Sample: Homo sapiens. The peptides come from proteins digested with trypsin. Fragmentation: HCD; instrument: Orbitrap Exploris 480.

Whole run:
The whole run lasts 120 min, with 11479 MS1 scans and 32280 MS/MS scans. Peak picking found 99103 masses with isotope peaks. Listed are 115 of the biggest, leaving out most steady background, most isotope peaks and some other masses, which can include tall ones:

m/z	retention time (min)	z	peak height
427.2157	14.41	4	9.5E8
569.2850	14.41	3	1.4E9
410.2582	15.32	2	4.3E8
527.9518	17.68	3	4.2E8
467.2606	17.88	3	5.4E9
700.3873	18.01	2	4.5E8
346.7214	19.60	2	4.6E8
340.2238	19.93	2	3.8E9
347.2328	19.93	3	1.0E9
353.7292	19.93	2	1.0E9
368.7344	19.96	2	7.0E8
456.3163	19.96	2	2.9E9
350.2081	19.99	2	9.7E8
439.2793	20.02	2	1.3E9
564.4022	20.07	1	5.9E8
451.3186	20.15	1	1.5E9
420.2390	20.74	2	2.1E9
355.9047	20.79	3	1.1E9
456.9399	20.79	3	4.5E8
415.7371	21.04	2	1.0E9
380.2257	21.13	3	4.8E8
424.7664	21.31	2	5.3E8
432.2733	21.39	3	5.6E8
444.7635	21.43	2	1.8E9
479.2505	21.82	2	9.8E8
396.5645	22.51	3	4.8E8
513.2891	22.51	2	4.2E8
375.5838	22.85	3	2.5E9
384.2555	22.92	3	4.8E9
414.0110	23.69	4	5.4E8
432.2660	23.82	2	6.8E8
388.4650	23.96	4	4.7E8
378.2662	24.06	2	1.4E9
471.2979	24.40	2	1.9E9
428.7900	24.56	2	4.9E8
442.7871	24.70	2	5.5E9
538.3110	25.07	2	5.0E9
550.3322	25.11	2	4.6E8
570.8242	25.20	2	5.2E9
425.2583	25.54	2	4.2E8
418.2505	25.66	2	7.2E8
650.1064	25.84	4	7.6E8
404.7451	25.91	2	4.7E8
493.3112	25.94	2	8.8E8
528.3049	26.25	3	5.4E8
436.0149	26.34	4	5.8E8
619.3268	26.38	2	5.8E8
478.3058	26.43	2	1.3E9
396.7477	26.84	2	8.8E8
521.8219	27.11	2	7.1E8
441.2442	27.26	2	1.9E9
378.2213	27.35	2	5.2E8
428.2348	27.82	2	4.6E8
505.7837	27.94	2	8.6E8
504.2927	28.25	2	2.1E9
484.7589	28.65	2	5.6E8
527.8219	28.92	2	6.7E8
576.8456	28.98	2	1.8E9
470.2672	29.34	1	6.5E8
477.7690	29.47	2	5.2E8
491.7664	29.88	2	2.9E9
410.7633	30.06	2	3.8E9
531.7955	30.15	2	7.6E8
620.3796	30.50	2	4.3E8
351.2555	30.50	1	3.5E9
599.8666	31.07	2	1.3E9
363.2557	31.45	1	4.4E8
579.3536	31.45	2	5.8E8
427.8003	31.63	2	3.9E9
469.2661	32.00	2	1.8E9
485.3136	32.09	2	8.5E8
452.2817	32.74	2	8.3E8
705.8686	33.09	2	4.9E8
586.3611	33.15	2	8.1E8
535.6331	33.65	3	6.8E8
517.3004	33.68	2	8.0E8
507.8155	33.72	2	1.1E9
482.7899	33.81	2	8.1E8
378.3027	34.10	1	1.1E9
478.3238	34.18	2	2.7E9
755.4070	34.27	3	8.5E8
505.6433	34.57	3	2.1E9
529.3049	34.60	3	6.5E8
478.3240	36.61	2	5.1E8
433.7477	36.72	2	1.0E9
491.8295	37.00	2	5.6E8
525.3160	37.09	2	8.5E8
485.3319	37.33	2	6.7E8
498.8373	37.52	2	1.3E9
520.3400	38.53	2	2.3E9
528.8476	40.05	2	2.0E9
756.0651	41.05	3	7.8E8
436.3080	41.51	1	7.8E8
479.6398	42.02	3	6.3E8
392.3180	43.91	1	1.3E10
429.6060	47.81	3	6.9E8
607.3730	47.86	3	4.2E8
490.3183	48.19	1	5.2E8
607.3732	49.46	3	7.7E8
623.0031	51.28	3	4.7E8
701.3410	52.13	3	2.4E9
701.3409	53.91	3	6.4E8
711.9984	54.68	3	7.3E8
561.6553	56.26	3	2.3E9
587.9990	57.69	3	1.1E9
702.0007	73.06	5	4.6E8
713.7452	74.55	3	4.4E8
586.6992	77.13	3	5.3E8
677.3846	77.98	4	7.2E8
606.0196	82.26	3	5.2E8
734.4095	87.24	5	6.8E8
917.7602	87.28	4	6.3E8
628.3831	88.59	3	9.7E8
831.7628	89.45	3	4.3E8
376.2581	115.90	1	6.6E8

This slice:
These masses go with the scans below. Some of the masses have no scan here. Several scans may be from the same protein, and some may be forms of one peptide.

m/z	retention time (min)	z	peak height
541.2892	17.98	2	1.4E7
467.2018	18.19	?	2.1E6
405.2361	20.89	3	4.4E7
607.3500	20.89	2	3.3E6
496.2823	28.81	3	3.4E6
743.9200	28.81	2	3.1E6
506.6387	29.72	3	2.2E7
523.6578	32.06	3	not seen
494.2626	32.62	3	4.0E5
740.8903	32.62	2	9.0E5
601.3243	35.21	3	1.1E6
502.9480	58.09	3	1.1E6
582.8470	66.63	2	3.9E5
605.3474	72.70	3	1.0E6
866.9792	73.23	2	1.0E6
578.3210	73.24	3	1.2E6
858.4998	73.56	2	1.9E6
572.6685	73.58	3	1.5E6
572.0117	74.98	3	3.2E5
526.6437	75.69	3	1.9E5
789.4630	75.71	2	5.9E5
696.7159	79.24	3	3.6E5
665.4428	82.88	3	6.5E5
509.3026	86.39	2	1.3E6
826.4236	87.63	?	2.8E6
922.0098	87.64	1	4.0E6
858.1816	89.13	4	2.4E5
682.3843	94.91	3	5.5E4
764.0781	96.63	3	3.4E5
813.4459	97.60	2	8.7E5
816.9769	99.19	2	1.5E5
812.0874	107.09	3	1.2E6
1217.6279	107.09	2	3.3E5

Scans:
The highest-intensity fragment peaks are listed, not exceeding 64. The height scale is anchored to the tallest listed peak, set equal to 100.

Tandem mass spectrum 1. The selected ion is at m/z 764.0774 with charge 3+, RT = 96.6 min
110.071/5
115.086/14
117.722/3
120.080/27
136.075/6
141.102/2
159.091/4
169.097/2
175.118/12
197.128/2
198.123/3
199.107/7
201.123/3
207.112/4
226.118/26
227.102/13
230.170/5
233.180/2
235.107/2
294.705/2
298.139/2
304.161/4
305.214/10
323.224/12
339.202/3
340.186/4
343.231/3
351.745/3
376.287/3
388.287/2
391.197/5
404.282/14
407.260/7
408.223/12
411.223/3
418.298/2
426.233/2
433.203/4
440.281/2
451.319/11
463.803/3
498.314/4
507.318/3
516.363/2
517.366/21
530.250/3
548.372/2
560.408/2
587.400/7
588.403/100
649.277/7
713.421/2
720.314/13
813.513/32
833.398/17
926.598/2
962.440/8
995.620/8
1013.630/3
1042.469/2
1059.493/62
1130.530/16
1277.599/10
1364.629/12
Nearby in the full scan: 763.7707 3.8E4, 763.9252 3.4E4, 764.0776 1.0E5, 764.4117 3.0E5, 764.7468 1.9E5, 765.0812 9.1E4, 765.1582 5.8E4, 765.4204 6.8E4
First choice: [TMTpro]-VLAPQISFAPEIASEEER (high)
Labelled peaks: [(120.080, "F immonium"), (141.102, "int. AP-28"), (169.097, "int. AP"), (175.118, "y1"), (198.123, "int. PQ-28"), (199.107, "int. PE-28"), (201.123, "int. IS"), (207.112, "int. SF-28"), (226.118, "int. PQ"), (227.102, "int. PE"), (235.107, "int. SF"), (298.139, "int. APE"), (304.161, "y2"), (305.214, "intact tag"), (339.202, "int. PQI"), (340.186, "int. PEI"), (376.287, "a1"), (404.282, "b1"), (411.223, "int. APEI"), (426.233, "int. PQIS"), (433.203, "y3"), (517.366, "b2"), (530.250, "y9^2+"), (560.408, "a3"), (588.403, "b3"), (649.277, "y5"), (720.314, "y6"), (813.513, "b5"), (833.398, "y7"), (926.598, "b6"), (962.440, "y8"), (995.620, "b7-18"), (1013.630, "b7"), (1042.469, "y9-17"), (1059.493, "y9"), (1130.530, "y10"), (1277.599, "y11"), (1364.629, "y12")]

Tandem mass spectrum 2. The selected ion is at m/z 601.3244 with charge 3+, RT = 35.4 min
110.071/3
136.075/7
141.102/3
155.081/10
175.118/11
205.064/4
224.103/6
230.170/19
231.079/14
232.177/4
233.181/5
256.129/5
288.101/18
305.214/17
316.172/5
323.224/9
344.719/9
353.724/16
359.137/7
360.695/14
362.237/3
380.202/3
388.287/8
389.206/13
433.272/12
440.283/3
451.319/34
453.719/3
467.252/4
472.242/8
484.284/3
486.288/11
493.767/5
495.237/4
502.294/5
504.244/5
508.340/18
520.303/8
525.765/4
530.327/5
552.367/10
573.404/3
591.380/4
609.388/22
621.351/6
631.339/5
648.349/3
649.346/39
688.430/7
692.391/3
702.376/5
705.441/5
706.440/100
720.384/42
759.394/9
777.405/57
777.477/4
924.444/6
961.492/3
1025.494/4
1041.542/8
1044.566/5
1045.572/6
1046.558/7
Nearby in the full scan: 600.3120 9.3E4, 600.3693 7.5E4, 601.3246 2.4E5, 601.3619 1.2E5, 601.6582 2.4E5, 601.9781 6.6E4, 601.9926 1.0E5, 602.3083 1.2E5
First choice: [TMTpro]-GASQ[Deamidated]AGM[Oxidation]TAPGTK[TMTpro] (high)
Labelled peaks: [(155.081, "int. PG"), (205.064, "int. GM[Oxidation]"), (256.129, "int. PGT"), (305.214, "intact tag"), (344.719, "y4-18^2+"), (353.724, "y4^2+"), (362.237, "b1"), (433.272, "b2"), (451.319, "y1"), (502.294, "b3-18"), (520.303, "b3"), (552.367, "y2"), (591.380, "y3-18"), (609.388, "y3"), (621.351, "a4"), (631.339, "b4-18"), (649.346, "b4"), (688.430, "y4-18"), (692.391, "a5"), (702.376, "b5-18"), (706.440, "y4"), (720.384, "b5"), (759.394, "b6-18"), (777.405, "b6"), (777.477, "y5"), (924.444, "b7"), (961.492, "b8-64"), (1025.494, "b8")]

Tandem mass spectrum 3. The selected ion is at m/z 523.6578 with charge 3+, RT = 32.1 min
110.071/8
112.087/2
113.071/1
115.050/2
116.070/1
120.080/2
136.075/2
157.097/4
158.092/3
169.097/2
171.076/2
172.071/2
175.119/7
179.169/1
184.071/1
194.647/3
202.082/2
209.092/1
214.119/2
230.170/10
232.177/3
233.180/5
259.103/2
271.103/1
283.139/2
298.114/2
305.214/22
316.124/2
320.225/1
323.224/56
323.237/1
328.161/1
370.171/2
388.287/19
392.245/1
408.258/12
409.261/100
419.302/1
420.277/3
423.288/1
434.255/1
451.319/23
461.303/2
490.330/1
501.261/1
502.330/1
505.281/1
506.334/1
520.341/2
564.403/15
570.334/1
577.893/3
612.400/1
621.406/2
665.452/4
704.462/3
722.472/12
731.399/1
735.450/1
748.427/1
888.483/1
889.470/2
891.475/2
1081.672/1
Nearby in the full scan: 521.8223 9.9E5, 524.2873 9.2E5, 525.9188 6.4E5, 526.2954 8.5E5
First choice: VGGNSK[TMTpro]GTLK[TMTpro] (high)
Labelled peaks: [(157.097, "b2"), (214.119, "b3"), (305.214, "intact tag"), (328.161, "b4"), (451.319, "y1"), (564.403, "y2"), (577.893, "y5^2+"), (612.400, "y6-18^2+"), (621.406, "y6^2+"), (665.452, "y3"), (704.462, "y4-18"), (722.472, "y4"), (735.450, "y9^2+")]

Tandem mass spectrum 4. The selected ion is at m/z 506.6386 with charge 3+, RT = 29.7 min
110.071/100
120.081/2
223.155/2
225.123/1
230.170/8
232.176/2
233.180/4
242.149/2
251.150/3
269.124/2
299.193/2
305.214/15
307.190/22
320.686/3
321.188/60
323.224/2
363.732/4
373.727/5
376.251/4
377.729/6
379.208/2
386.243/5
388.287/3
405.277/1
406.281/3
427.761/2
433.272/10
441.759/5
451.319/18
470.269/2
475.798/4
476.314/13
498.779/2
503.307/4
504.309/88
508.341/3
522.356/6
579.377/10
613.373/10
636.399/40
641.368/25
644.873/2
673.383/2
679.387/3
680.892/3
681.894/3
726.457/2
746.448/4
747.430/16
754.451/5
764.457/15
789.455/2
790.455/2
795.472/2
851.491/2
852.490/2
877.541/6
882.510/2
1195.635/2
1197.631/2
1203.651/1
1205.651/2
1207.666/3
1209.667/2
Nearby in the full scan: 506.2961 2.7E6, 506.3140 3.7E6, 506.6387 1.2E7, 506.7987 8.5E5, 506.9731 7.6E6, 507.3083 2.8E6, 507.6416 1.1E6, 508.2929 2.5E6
First choice: [TMTpro]-AGAHLQGGAK[TMTpro] (high)
Labelled peaks: [(110.071, "H immonium"), (223.155, "int. HL-28"), (242.149, "int. LQ"), (251.150, "int. HL"), (305.214, "intact tag"), (321.188, "b4^2+"), (376.251, "b1"), (377.729, "b5^2+"), (379.208, "int. HLQ"), (405.277, "a2"), (433.272, "b2"), (441.759, "b6^2+"), (451.319, "y1"), (470.269, "b7^2+"), (476.314, "a3"), (498.779, "b8^2+"), (504.309, "b3"), (522.356, "y2"), (579.377, "y3"), (613.373, "a4"), (636.399, "y4"), (641.368, "b4"), (726.457, "a5"), (747.430, "y5-17"), (754.451, "b5"), (764.457, "y5"), (877.541, "y6"), (882.510, "b6")]

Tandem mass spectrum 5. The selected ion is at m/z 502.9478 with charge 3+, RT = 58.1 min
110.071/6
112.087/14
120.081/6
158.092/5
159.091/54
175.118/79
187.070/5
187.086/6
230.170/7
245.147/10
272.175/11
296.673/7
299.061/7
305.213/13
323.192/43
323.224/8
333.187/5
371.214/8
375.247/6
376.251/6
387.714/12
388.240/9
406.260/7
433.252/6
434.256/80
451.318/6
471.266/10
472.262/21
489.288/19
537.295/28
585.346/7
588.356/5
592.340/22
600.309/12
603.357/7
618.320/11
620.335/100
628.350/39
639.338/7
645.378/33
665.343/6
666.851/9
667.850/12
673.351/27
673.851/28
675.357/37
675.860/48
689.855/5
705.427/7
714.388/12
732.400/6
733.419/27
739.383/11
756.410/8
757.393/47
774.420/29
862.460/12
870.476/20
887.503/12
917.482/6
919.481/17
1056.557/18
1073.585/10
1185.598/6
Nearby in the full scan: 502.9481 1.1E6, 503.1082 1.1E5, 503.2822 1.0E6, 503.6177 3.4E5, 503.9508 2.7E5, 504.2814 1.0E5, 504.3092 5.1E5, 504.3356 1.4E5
First choice: [TMTpro]-EWIEGVTGRR (high)
Labelled peaks: [(112.087, "R-17 immonium"), (158.092, "y1-17"), (159.091, "W immonium"), (175.118, "y1"), (187.070, "int. EG"), (245.147, "y4^2+"), (305.213, "intact tag"), (323.192, "y6^2+"), (371.214, "y3-17"), (387.714, "y7^2+"), (388.240, "y3"), (406.260, "a1"), (434.256, "b1"), (472.262, "y4-17"), (489.288, "y4"), (537.295, "y9^2+"), (588.356, "y5"), (592.340, "a2"), (620.335, "b2"), (628.350, "y6-17"), (645.378, "y6"), (705.427, "a3"), (733.419, "b3"), (756.410, "y7-18"), (757.393, "y7-17"), (774.420, "y7"), (862.460, "b4"), (870.476, "y8-17"), (887.503, "y8"), (919.481, "b5"), (1056.557, "y9-17"), (1073.585, "y9")]

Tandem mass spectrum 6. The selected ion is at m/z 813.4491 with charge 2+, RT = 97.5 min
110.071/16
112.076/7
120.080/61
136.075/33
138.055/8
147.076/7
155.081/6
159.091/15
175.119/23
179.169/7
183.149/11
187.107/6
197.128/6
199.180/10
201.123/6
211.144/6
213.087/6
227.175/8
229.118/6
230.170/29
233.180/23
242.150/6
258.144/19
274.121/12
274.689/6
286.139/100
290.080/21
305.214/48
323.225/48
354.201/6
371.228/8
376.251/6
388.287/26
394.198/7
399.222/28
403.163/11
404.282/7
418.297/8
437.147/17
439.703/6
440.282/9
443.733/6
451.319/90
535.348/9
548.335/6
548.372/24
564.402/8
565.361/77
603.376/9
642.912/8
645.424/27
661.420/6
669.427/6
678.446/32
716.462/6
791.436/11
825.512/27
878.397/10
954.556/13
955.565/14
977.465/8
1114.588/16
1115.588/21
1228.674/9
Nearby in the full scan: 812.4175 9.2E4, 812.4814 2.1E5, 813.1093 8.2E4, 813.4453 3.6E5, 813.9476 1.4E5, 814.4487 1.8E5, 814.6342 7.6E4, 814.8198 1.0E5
First choice: DGIILC[Carbamidomethyl]EFINK[TMTpro] (high)
Labelled peaks: [(120.080, "F immonium"), (199.180, "int. II-28"), (227.175, "int. II"), (258.144, "a3"), (274.121, "int. LC[Carbamidomethyl]"), (286.139, "b3"), (290.080, "int. C[Carbamidomethyl]E"), (305.214, "intact tag"), (371.228, "a4"), (399.222, "b4"), (403.163, "int. LC[Carbamidomethyl]E"), (437.147, "int. C[Carbamidomethyl]EF"), (451.319, "y1"), (548.335, "y2-17"), (565.361, "y2"), (661.420, "y3-17"), (678.446, "y3"), (825.512, "y4"), (954.556, "y5"), (955.565, "y5 13C"), (1114.588, "y6"), (1115.588, "y6 13C")]

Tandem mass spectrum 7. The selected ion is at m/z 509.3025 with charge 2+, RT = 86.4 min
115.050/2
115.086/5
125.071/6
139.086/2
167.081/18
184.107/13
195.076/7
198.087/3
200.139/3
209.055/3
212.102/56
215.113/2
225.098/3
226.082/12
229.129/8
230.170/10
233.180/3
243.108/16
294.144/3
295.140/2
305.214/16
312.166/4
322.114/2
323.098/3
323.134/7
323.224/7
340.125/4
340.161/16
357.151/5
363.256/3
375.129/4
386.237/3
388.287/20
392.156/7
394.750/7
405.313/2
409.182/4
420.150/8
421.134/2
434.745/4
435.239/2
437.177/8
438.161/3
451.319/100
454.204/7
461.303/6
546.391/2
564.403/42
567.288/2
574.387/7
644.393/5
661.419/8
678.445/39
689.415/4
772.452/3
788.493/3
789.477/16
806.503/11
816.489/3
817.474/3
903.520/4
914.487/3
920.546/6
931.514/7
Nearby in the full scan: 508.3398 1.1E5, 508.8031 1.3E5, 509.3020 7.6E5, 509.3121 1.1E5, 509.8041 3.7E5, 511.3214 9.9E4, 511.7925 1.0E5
First choice: unassigned

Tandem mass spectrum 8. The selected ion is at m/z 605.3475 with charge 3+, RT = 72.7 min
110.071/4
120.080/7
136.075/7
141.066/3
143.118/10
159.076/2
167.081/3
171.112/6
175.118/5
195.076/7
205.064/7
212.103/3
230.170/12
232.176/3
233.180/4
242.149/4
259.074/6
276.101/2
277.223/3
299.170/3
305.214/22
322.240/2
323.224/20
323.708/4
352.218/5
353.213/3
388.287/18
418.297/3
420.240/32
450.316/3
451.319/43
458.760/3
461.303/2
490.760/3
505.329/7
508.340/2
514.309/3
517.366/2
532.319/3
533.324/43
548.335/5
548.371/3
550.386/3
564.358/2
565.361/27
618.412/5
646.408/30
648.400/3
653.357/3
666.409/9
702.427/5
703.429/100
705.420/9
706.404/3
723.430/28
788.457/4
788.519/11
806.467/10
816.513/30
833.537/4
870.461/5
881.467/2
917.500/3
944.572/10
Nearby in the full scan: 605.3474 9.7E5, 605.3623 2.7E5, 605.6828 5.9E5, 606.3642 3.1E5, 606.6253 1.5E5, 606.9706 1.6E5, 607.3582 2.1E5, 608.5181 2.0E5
First choice: [TMTpro]-N[Deamidated]IIGLQM[Oxidation]GTNK[TMTpro] (high)
Labelled peaks: [(141.066, "int. GT-18"), (143.118, "int. IG-28"), (159.076, "int. GT"), (171.112, "int. IG"), (205.064, "int. M[Oxidation]G"), (242.149, "int. LQ"), (276.101, "int. QM[Oxidation]"), (299.170, "int. GLQ"), (305.214, "intact tag"), (353.213, "y4-18^2+"), (420.240, "b1"), (451.319, "y1"), (490.760, "y6-18^2+"), (505.329, "a2"), (533.324, "b2"), (548.335, "y2-17"), (565.361, "y2"), (618.412, "a3"), (646.408, "b3"), (648.400, "y3-18"), (666.409, "y3"), (703.429, "b4"), (705.420, "y4-18"), (706.404, "y4-17"), (723.430, "y4"), (788.519, "a5"), (806.467, "y5-64"), (816.513, "b5"), (870.461, "y5"), (944.572, "b6")]

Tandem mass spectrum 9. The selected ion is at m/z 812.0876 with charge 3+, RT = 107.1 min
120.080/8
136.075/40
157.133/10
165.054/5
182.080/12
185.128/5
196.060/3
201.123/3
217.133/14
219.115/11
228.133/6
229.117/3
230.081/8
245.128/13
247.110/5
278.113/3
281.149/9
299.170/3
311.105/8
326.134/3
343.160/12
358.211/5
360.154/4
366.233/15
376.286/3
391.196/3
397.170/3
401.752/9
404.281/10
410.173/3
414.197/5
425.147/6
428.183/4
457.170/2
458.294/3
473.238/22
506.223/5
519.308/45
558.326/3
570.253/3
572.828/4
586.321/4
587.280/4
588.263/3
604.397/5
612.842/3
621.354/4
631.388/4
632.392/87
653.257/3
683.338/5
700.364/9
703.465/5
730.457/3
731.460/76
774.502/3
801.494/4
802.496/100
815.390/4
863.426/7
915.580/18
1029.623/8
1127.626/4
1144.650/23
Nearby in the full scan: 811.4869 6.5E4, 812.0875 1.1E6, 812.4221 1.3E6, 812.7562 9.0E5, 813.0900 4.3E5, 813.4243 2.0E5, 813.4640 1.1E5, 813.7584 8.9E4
First choice: [TMTpro]-VDIVAINDPFIDLNYM[Oxidation]VY (high)
Labelled peaks: [(120.080, "F immonium"), (136.075, "Y immonium"), (157.133, "int. AI-28"), (182.080, "y1"), (185.128, "int. AI"), (201.123, "int. DI-28"), (217.133, "int. PF-28"), (219.115, "int. M[Oxidation]V-28"), (228.133, "int. IN"), (229.117, "int. DI"), (245.128, "int. PF"), (247.110, "int. M[Oxidation]V"), (278.113, "int. NY"), (281.149, "y2"), (299.170, "int. AIN"), (311.105, "int. YM[Oxidation]"), (343.160, "int. IND"), (358.211, "int. PFI"), (360.154, "int. DPF"), (376.286, "a1"), (391.196, "int. LNY"), (404.281, "b1"), (410.173, "y3-18"), (414.197, "int. AIND"), (425.147, "int. NYM[Oxidation]"), (428.183, "y3"), (473.238, "int. DPFI"), (506.223, "int. DLNY"), (519.308, "b2"), (586.321, "int. PFIDL"), (604.397, "a3"), (632.392, "b3"), (700.364, "int. PFIDLN"), (703.465, "a4"), (731.460, "b4"), (774.502, "a5"), (802.496, "b5"), (915.580, "b6"), (1029.623, "b7"), (1127.626, "b8-17"), (1144.650, "b8")]

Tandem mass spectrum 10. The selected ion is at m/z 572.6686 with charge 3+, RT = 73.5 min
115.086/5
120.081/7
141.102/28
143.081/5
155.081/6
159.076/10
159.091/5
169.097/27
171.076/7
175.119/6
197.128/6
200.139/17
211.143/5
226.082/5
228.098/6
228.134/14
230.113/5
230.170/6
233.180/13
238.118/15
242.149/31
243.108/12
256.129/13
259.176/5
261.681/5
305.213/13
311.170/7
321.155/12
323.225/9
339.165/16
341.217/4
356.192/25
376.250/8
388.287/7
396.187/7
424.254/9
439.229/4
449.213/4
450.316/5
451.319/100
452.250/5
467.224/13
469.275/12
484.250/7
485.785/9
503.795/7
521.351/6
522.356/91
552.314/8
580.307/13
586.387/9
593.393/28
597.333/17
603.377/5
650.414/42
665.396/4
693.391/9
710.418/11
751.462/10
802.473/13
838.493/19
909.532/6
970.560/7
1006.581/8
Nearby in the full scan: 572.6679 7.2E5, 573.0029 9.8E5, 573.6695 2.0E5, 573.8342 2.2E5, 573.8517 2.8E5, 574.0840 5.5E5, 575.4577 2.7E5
First choice: GALQNIIPASTGAAK[TMTpro] (high)
Labelled peaks: [(115.086, "int. AA-28"), (141.102, "int. PA-28"), (143.081, "int. AA"), (159.076, "int. AS"), (169.097, "int. PA"), (200.139, "int. NI-28"), (211.143, "int. IP"), (228.134, "int. NI"), (230.113, "int. TGA"), (238.118, "int. PAS-18"), (242.149, "b3"), (243.108, "int. QN"), (256.129, "int. PAS"), (261.681, "y2^2+"), (305.213, "intact tag"), (341.217, "int. NII"), (356.192, "int. LQN"), (451.319, "y1"), (467.224, "b5-17"), (469.275, "int. LQNI"), (484.250, "b5"), (503.795, "y8^2+"), (522.356, "y2"), (580.307, "b6-17"), (593.393, "y3"), (597.333, "b6"), (650.414, "y4"), (693.391, "b7-17"), (710.418, "b7"), (751.462, "y5"), (838.493, "y6"), (909.532, "y7"), (1006.581, "y8")]

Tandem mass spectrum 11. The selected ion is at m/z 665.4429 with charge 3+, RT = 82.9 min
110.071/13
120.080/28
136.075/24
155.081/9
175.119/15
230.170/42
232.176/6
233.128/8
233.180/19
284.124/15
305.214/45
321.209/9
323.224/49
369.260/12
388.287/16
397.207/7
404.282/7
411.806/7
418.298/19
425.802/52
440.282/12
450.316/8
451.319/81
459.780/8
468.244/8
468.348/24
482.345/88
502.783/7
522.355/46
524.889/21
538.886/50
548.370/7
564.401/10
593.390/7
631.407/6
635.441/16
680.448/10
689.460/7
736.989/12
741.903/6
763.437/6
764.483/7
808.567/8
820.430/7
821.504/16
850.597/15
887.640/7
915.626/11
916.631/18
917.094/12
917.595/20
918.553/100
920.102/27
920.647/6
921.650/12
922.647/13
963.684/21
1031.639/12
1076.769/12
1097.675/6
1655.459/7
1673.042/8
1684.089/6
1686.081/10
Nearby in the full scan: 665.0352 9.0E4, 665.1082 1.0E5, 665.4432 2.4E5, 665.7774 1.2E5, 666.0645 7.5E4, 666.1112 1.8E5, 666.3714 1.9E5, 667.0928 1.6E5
First choice: [TMTpro]-K[TMTpro]ILLLEAGPK[TMTpro] (fairly high)
Labelled peaks: [(305.214, "intact tag"), (369.260, "b1^2+"), (425.802, "b2^2+"), (451.319, "y1"), (459.780, "y6^2+"), (482.345, "b3^2+"), (538.886, "b4^2+"), (548.370, "y2"), (850.597, "b2"), (918.553, "y6"), (963.684, "b3"), (1031.639, "y7"), (1076.769, "b4")]

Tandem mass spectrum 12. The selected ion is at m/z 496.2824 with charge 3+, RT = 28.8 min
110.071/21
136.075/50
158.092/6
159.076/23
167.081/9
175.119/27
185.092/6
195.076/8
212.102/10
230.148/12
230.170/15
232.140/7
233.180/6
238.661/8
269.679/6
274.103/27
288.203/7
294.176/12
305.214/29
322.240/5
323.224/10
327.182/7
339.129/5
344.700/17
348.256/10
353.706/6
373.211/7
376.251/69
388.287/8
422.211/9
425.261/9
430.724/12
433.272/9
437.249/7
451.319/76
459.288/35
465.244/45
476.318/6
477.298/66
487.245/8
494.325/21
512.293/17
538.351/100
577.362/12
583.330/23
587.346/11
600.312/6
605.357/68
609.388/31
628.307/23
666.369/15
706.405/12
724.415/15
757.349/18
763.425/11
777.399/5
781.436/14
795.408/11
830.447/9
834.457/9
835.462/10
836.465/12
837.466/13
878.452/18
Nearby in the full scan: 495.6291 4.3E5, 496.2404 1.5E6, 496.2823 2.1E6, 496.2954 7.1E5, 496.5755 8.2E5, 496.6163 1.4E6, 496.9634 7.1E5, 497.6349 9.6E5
First choice: [TMTpro]-ATQTGDASK[TMTpro] (high)
Labelled peaks: [(159.076, "int. TG"), (269.679, "y2^2+"), (274.103, "int. TGD"), (305.214, "intact tag"), (348.256, "a1"), (353.706, "y4-18^2+"), (376.251, "b1"), (451.319, "y1"), (459.288, "b2-18"), (477.298, "b2"), (538.351, "y2"), (577.362, "a3"), (587.346, "b3-18"), (605.357, "b3"), (609.388, "y3"), (706.405, "b4"), (724.415, "y4"), (763.425, "b5"), (781.436, "y5"), (878.452, "b6")]

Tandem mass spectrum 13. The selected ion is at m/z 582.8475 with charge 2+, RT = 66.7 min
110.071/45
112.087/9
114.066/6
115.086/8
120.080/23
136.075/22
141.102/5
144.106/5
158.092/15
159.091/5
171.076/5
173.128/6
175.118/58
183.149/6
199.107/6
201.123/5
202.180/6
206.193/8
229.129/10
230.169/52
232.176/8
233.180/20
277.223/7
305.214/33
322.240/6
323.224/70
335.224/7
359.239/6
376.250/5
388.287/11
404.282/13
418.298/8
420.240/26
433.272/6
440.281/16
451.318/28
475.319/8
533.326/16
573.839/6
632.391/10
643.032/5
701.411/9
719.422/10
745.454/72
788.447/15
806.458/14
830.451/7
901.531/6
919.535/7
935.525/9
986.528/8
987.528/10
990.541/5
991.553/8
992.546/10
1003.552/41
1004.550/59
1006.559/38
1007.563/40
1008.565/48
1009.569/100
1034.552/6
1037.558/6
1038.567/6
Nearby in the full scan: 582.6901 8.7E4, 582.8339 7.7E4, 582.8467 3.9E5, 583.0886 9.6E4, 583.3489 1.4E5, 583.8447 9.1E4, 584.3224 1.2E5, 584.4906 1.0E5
First choice: [TMTpro]-DLVSSLAR (high)
Labelled peaks: [(112.087, "R-17 immonium"), (158.092, "y1-17"), (175.118, "y1"), (229.129, "y2-17"), (305.214, "intact tag"), (359.239, "y3"), (420.240, "b1"), (533.326, "b2"), (573.839, "prec-18^2+"), (632.391, "b3"), (701.411, "b4-18"), (719.422, "b4"), (745.454, "y7"), (788.447, "b5-18"), (806.458, "b5"), (901.531, "b6-18"), (919.535, "b6")]

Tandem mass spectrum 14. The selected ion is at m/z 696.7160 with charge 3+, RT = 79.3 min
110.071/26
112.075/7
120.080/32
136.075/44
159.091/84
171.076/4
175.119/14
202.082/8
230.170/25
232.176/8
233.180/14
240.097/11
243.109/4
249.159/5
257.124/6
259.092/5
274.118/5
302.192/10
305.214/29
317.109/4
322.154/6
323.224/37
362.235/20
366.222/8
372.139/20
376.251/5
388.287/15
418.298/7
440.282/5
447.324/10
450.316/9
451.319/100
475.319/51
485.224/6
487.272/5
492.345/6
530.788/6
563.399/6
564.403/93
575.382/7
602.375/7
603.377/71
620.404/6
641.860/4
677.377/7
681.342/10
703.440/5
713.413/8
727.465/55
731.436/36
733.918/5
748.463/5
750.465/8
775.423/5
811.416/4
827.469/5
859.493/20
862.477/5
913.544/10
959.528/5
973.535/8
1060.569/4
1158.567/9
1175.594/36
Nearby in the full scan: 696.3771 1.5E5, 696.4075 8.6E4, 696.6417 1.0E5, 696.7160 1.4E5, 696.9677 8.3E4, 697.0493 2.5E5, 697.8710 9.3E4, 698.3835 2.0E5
First choice: [TMTpro]-GLQQQNSDWYLK[TMTpro] (high)
Labelled peaks: [(136.075, "Y immonium"), (159.091, "W immonium"), (202.082, "int. NS"), (243.109, "int. QN"), (257.124, "int. QQ"), (305.214, "intact tag"), (317.109, "int. NSD"), (362.235, "b1"), (447.324, "a2"), (451.319, "y1"), (475.319, "b2"), (564.403, "y2"), (575.382, "a3"), (603.377, "b3"), (703.440, "a4"), (727.465, "y3"), (731.436, "b4"), (859.493, "b5"), (913.544, "y4"), (973.535, "b6"), (1060.569, "b7"), (1158.567, "b8-17"), (1175.594, "b8")]

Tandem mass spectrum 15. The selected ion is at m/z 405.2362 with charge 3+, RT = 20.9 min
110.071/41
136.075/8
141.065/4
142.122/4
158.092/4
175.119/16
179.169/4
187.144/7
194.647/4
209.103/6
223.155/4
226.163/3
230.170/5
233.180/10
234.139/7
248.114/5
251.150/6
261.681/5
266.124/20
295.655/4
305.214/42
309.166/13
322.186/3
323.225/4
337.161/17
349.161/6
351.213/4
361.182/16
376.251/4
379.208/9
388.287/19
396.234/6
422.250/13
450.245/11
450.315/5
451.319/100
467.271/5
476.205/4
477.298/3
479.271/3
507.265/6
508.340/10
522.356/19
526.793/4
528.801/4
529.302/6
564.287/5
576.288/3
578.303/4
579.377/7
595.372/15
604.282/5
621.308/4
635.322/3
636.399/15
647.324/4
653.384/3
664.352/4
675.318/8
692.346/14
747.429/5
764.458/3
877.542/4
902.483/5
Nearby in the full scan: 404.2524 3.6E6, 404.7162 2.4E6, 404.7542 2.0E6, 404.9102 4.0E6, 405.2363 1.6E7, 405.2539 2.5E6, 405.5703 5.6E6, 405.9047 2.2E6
Compared with scan 4, the neutral mass is about 304.21 Da lighter. Recurring here: that scan's y1, y2, y3, y4, y5 and y6. Moved by the same mass: scan 4's b4 to 337.161, b5 to 450.245, b6 to 578.303.
First choice: AGAHLQGGAK[TMTpro] (fairly high)
Labelled peaks: [(110.071, "H immonium"), (209.103, "int. AH"), (223.155, "int. HL-28"), (226.163, "y1^2+"), (251.150, "int. HL"), (261.681, "y2^2+"), (266.124, "int. GAH"), (305.214, "intact tag"), (309.166, "a4"), (322.186, "int. AHL"), (337.161, "b4"), (379.208, "int. HLQ"), (422.250, "a5"), (450.245, "b5"), (451.319, "y1"), (522.356, "y2"), (578.303, "b6"), (579.377, "y3"), (635.322, "b7"), (636.399, "y4"), (664.352, "a8"), (675.318, "b8-17"), (692.346, "b8"), (747.429, "y5-17"), (764.458, "y5"), (877.542, "y6")]

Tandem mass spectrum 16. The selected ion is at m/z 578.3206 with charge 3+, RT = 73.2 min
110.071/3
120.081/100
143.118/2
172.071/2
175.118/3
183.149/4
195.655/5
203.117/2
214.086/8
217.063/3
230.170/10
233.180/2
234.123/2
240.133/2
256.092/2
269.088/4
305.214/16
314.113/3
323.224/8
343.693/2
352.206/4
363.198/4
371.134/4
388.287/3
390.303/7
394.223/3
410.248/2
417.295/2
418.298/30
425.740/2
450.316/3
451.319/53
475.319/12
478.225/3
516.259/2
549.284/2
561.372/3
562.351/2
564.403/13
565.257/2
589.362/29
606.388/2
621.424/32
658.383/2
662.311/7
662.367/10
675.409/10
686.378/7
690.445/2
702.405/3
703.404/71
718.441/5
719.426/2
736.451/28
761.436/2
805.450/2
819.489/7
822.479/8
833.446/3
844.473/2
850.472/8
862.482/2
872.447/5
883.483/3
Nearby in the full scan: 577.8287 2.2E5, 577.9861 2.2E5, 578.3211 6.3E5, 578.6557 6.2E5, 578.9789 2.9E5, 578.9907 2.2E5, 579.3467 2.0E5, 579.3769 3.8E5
First choice: [TMTpro]-IGNNFM[Oxidation]DGLK[TMTpro] (high)
Labelled peaks: [(120.081, "F immonium"), (172.071, "int. GN"), (305.214, "intact tag"), (390.303, "a1"), (418.298, "b1"), (451.319, "y1"), (475.319, "b2"), (561.372, "a3"), (564.403, "y2"), (589.362, "b3"), (621.424, "y3"), (675.409, "a4"), (686.378, "b4-17"), (703.404, "b4"), (718.441, "y4-18"), (719.426, "y4-17"), (736.451, "y4"), (819.489, "y5-64"), (822.479, "a5"), (833.446, "b5-17"), (850.472, "b5"), (883.483, "y5")]
Another precursor seems to contribute: [TMTpro]-IEDVTPIPSDSTR, charge 3, m/z 578.64; its peaks: y1 175.118, y3 363.198, y4 478.225, y5 565.257, y6 662.311, b3 662.367, b4 761.436, b5 862.482, y8 872.447

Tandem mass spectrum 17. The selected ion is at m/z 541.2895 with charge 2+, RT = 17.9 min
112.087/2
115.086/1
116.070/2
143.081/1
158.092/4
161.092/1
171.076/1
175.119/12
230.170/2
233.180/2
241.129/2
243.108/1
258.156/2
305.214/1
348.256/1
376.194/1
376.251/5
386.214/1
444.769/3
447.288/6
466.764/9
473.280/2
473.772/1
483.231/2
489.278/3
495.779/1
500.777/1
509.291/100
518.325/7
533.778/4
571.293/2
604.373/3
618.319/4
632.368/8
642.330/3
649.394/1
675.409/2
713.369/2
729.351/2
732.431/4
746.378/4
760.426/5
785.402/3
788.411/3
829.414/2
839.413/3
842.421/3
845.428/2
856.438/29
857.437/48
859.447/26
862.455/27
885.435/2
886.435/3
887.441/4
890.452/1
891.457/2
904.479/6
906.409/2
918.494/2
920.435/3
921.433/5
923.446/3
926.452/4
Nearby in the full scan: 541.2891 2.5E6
First choice: [TMTpro]-AAANQM[Oxidation]R (fairly high)
Labelled peaks: [(112.087, "R-17 immonium"), (158.092, "y1-17"), (175.119, "y1"), (258.156, "y2-64"), (305.214, "intact tag"), (348.256, "a1"), (376.251, "b1"), (386.214, "y3-64"), (447.288, "b2"), (509.291, "prec-64^2+"), (518.325, "b3"), (571.293, "y5-64"), (604.373, "a4"), (632.368, "b4"), (642.330, "y6-64"), (732.431, "a5"), (760.426, "b5")]

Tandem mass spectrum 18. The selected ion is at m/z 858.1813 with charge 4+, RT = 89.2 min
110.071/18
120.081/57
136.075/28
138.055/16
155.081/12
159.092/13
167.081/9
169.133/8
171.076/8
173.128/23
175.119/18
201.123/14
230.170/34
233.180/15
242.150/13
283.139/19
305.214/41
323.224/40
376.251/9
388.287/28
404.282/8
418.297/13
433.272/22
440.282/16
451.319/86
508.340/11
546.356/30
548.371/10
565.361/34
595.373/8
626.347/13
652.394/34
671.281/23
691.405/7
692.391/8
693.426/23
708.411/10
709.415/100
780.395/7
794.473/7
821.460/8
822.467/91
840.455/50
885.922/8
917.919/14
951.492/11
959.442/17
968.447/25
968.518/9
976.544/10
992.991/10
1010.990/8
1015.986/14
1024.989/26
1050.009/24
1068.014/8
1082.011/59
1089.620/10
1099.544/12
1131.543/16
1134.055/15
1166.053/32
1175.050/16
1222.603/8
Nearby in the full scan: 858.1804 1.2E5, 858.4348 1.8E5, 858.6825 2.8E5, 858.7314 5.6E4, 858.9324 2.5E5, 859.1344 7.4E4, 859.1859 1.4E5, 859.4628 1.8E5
First choice: [TMTpro]-QIFEPGLGM[Oxidation]EHC[Carbamidomethyl]DTLNVSLQMGSNK[TMTpro] (high)
Labelled peaks: [(110.071, "H immonium"), (120.081, "F immonium"), (155.081, "int. PG"), (173.128, "int. SL-28"), (201.123, "int. SL"), (242.150, "int. LQ"), (305.214, "intact tag"), (433.272, "b1"), (451.319, "y1"), (546.356, "b2"), (565.361, "y2"), (652.394, "y3"), (691.405, "y4-18"), (692.391, "y4-17"), (693.426, "b3"), (709.415, "y4"), (780.395, "b11^2+"), (794.473, "a4"), (822.467, "b4"), (840.455, "y5"), (917.919, "b13^2+"), (951.492, "y6-17"), (959.442, "b14-18^2+"), (968.447, "b14^2+"), (968.518, "y6"), (976.544, "b6"), (1015.986, "b15-18^2+"), (1024.989, "b15^2+"), (1082.011, "b16^2+"), (1089.620, "b7"), (1131.543, "b17^2+"), (1166.053, "b18-18^2+"), (1175.050, "b18^2+"), (1222.603, "b19-18^2+")]

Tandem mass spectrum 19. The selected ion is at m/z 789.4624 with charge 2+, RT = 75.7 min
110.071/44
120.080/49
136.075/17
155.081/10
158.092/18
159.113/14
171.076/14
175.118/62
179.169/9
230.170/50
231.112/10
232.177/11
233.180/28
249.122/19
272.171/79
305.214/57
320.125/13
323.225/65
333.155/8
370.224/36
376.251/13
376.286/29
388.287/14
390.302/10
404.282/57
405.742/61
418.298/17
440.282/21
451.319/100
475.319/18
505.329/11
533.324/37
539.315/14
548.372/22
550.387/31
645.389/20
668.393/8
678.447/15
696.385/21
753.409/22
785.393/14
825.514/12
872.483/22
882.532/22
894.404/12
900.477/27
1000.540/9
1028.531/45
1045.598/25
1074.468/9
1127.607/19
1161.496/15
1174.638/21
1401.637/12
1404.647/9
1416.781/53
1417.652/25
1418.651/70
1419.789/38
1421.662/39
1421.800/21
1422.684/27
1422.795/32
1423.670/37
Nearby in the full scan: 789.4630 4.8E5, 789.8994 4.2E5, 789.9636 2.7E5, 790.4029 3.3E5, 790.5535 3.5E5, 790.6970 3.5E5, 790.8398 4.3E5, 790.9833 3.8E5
First choice: [TMTpro]-VEYGFQVK[TMTpro] (high)
Labelled peaks: [(120.080, "F immonium"), (136.075, "Y immonium"), (305.214, "intact tag"), (333.155, "int. GFQ"), (376.286, "a1"), (404.282, "b1"), (451.319, "y1"), (505.329, "a2"), (533.324, "b2"), (550.387, "y2"), (668.393, "a3"), (678.447, "y3"), (696.385, "b3"), (753.409, "b4"), (825.514, "y4"), (872.483, "a5"), (882.532, "y5"), (900.477, "b5"), (1000.540, "a6"), (1028.531, "b6"), (1045.598, "y6"), (1127.607, "b7"), (1174.638, "y7")]

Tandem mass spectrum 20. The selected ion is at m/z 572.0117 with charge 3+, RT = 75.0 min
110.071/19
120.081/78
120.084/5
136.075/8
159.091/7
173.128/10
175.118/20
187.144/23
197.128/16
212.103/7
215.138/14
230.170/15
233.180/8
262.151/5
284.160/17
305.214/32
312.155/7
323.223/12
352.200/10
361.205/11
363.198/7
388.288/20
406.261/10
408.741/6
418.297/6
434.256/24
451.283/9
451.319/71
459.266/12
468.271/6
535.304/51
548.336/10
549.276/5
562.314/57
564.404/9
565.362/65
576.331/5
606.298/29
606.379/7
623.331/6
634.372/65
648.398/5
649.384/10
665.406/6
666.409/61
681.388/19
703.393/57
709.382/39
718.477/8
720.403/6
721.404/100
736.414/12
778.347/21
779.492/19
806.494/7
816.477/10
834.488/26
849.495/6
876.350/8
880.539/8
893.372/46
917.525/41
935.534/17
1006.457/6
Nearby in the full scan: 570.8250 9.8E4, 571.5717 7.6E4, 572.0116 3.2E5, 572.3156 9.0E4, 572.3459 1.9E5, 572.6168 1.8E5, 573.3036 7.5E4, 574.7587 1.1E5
First choice: [TMTpro]-TEVSLTLTNK[TMTpro] (high)
Labelled peaks: [(187.144, "int. LT-28"), (197.128, "int. LT-18"), (215.138, "int. LT"), (305.214, "intact tag"), (406.261, "b1"), (451.319, "y1"), (535.304, "b2"), (548.336, "y2-17"), (565.362, "y2"), (606.379, "a3"), (634.372, "b3"), (648.398, "y3-18"), (649.384, "y3-17"), (666.409, "y3"), (703.393, "b4-18"), (721.404, "b4"), (779.492, "y4"), (806.494, "a5"), (816.477, "b5-18"), (834.488, "b5"), (880.539, "y5"), (917.525, "b6-18"), (935.534, "b6")]

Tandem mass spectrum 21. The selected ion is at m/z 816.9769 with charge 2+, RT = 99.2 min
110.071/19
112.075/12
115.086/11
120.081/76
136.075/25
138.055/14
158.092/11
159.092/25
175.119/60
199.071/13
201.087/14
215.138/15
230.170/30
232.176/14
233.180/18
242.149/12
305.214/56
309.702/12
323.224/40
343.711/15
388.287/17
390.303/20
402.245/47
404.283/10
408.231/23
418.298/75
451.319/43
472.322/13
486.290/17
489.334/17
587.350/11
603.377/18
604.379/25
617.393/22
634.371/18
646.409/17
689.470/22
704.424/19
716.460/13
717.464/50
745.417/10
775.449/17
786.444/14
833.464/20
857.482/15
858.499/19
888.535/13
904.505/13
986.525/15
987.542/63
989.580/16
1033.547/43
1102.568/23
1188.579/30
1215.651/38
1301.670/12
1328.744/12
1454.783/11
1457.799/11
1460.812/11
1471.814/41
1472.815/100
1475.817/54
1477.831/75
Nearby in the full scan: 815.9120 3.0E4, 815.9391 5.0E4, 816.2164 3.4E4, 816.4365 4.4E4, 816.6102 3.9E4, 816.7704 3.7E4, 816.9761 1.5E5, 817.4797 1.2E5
First choice: [TMTpro]-LLDELTLEGVAR (high)
Labelled peaks: [(158.092, "y1-17"), (175.119, "y1"), (305.214, "intact tag"), (390.303, "a1"), (402.245, "y4"), (418.298, "b1"), (646.409, "b3"), (745.417, "y7"), (775.449, "b4"), (858.499, "y8"), (888.535, "b5"), (987.542, "y9"), (989.580, "b6"), (1102.568, "y10"), (1215.651, "y11")]

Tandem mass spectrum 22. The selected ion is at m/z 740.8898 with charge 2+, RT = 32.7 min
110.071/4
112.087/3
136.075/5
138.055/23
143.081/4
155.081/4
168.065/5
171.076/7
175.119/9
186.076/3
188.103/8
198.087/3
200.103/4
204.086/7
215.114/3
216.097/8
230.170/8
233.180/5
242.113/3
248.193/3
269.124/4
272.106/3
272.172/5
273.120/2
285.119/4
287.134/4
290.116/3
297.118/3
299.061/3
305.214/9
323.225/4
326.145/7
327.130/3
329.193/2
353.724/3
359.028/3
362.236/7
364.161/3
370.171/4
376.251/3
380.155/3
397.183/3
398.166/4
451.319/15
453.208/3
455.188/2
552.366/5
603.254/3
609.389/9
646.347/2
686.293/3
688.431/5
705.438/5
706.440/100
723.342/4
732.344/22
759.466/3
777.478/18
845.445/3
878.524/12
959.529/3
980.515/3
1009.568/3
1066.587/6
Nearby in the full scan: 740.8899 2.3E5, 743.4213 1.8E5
Against scan 2, the neutral mass is about 321.19 Da lighter. The peaks in common include scan 2's y1, y2, y3, y4 and y5. Shifted by that mass: scan 2's b7 to 603.254.
First choice: GASQAGMTAPGTK[TMTpro] (high)
Labelled peaks: [(155.081, "int. PG"), (188.103, "a3"), (198.087, "b3-18"), (200.103, "int. QA"), (216.097, "b3"), (269.124, "int. ASQ-18"), (272.106, "int. GMT-18"), (287.134, "int. ASQ"), (290.116, "int. GMT"), (305.214, "intact tag"), (326.145, "b4-18"), (327.130, "b4-17"), (397.183, "b5-18"), (398.166, "b5-17"), (451.319, "y1"), (455.188, "b6-17"), (552.366, "y2"), (603.254, "b7"), (609.389, "y3"), (686.293, "b8-18"), (688.431, "y4-18"), (706.440, "y4"), (759.466, "y5-18"), (777.478, "y5"), (878.524, "y6"), (1009.568, "y7"), (1066.587, "y8")]

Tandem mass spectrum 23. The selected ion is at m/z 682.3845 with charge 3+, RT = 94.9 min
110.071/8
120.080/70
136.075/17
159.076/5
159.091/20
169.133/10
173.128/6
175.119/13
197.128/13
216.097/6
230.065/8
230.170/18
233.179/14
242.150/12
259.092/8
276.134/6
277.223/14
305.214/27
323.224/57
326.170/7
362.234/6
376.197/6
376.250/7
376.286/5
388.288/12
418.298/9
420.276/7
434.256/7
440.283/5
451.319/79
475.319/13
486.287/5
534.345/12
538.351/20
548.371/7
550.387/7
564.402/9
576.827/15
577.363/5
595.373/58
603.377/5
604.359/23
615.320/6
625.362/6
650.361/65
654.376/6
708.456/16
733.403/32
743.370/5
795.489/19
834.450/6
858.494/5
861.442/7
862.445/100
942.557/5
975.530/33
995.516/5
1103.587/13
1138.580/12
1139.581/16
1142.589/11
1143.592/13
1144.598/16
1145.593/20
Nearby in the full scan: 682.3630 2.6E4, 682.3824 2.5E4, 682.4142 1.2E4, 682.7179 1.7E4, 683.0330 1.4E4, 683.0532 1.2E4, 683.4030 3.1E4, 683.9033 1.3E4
First choice: [TMTpro]-GLEEELQFSLGSK[TMTpro] (high)
Labelled peaks: [(120.080, "F immonium"), (242.150, "int. LQ"), (259.092, "int. EE"), (276.134, "int. QF"), (305.214, "intact tag"), (362.234, "b1"), (451.319, "y1"), (475.319, "b2"), (538.351, "y2"), (577.363, "y3-18"), (595.373, "y3"), (604.359, "b3"), (708.456, "y4"), (733.403, "b4"), (795.489, "y5"), (834.450, "a5"), (862.445, "b5"), (942.557, "y6"), (975.530, "b6"), (1103.587, "b7")]

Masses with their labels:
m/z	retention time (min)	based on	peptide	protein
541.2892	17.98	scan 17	[TMTpro]-AAANQM[Oxidation]R	C4A (or a close relative)
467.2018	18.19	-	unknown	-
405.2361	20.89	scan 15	AGAHLQGGAK[TMTpro]	GAPDH
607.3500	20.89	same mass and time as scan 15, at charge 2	AGAHLQGGAK[TMTpro]	GAPDH
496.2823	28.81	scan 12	[TMTpro]-ATQTGDASK[TMTpro]	FLNB
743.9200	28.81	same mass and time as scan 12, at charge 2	[TMTpro]-ATQTGDASK[TMTpro]	FLNB
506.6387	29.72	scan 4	[TMTpro]-AGAHLQGGAK[TMTpro]	GAPDH
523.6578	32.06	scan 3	VGGNSK[TMTpro]GTLK[TMTpro]	C4A (or a close relative)
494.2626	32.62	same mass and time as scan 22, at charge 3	GASQAGMTAPGTK[TMTpro]	CNN1
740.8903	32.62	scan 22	GASQAGMTAPGTK[TMTpro]	CNN1
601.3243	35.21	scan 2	[TMTpro]-GASQ[Deamidated]AGM[Oxidation]TAPGTK[TMTpro]	CNN1
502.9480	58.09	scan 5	[TMTpro]-EWIEGVTGRR	CNN1
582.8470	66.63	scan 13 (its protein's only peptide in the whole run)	[TMTpro]-DLVSSLAR	IDUA (rests on one peptide)
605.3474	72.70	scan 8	[TMTpro]-N[Deamidated]IIGLQM[Oxidation]GTNK[TMTpro]	CNN1
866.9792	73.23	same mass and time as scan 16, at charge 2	[TMTpro]-IGNNFM[Oxidation]DGLK[TMTpro]	CNN1
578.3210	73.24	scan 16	[TMTpro]-IGNNFM[Oxidation]DGLK[TMTpro]	CNN1
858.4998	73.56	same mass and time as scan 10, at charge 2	GALQNIIPASTGAAK[TMTpro]	GAPDH
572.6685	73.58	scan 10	GALQNIIPASTGAAK[TMTpro]	GAPDH
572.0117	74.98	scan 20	[TMTpro]-TEVSLTLTNK[TMTpro]	IQGAP1
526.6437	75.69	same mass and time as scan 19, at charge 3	[TMTpro]-VEYGFQVK[TMTpro]	C4A (or a close relative)
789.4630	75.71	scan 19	[TMTpro]-VEYGFQVK[TMTpro]	C4A (or a close relative)
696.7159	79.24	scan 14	[TMTpro]-GLQQQNSDWYLK[TMTpro]	IQGAP1
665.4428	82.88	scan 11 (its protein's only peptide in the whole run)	[TMTpro]-K[TMTpro]ILLLEAGPK[TMTpro]	COQ6 (rests on one peptide)
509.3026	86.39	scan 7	unknown	-
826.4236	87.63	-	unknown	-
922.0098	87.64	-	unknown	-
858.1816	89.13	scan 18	[TMTpro]-QIFEPGLGM[Oxidation]EHC[Carbamidomethyl]DTLNVSLQMGSNK[TMTpro]	CNN1
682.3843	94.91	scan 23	[TMTpro]-GLEEELQFSLGSK[TMTpro]	C4A (or a close relative)
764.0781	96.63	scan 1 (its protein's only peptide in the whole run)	[TMTpro]-VLAPQISFAPEIASEEER	NQO2 (rests on one peptide)
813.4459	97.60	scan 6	DGIILC[Carbamidomethyl]EFINK[TMTpro]	CNN1
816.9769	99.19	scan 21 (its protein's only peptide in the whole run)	[TMTpro]-LLDELTLEGVAR	SIRT2 (rests on one peptide)
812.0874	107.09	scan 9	[TMTpro]-VDIVAINDPFIDLNYM[Oxidation]VY	GAPDH
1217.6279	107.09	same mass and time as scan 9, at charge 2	[TMTpro]-VDIVAINDPFIDLNYM[Oxidation]VY	GAPDH

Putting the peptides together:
- Scans 2, 5, 6, 8, 16, 18 and 22: 6 peptides of Calponin-1 (CNN1, P51911). These scans cover residues 36-66, 162-172, 213-225 and 227-251 of its 297 residues.
- Scans 3, 17, 19 and 23: 4 peptides of Complement C4-A (C4A, P0C0L4). These scans cover residues 1353-1365, 1370-1379, 1623-1630 and 1659-1665 of its 1744 residues. Each could also come from a close relative.
- Scans 4, 9, 10 and 15: 3 peptides of Glyceraldehyde-3-phosphate dehydrogenase (GAPDH, P04406). These scans cover residues 28-45, 108-117 and 201-215 of its 335 residues.
- Scans 14 and 20: 2 peptides of Ras GTPase-activating-like protein IQGAP1 (IQGAP1, P46940). These scans cover residues 337-348 and 1359-1368 of its 1657 residues.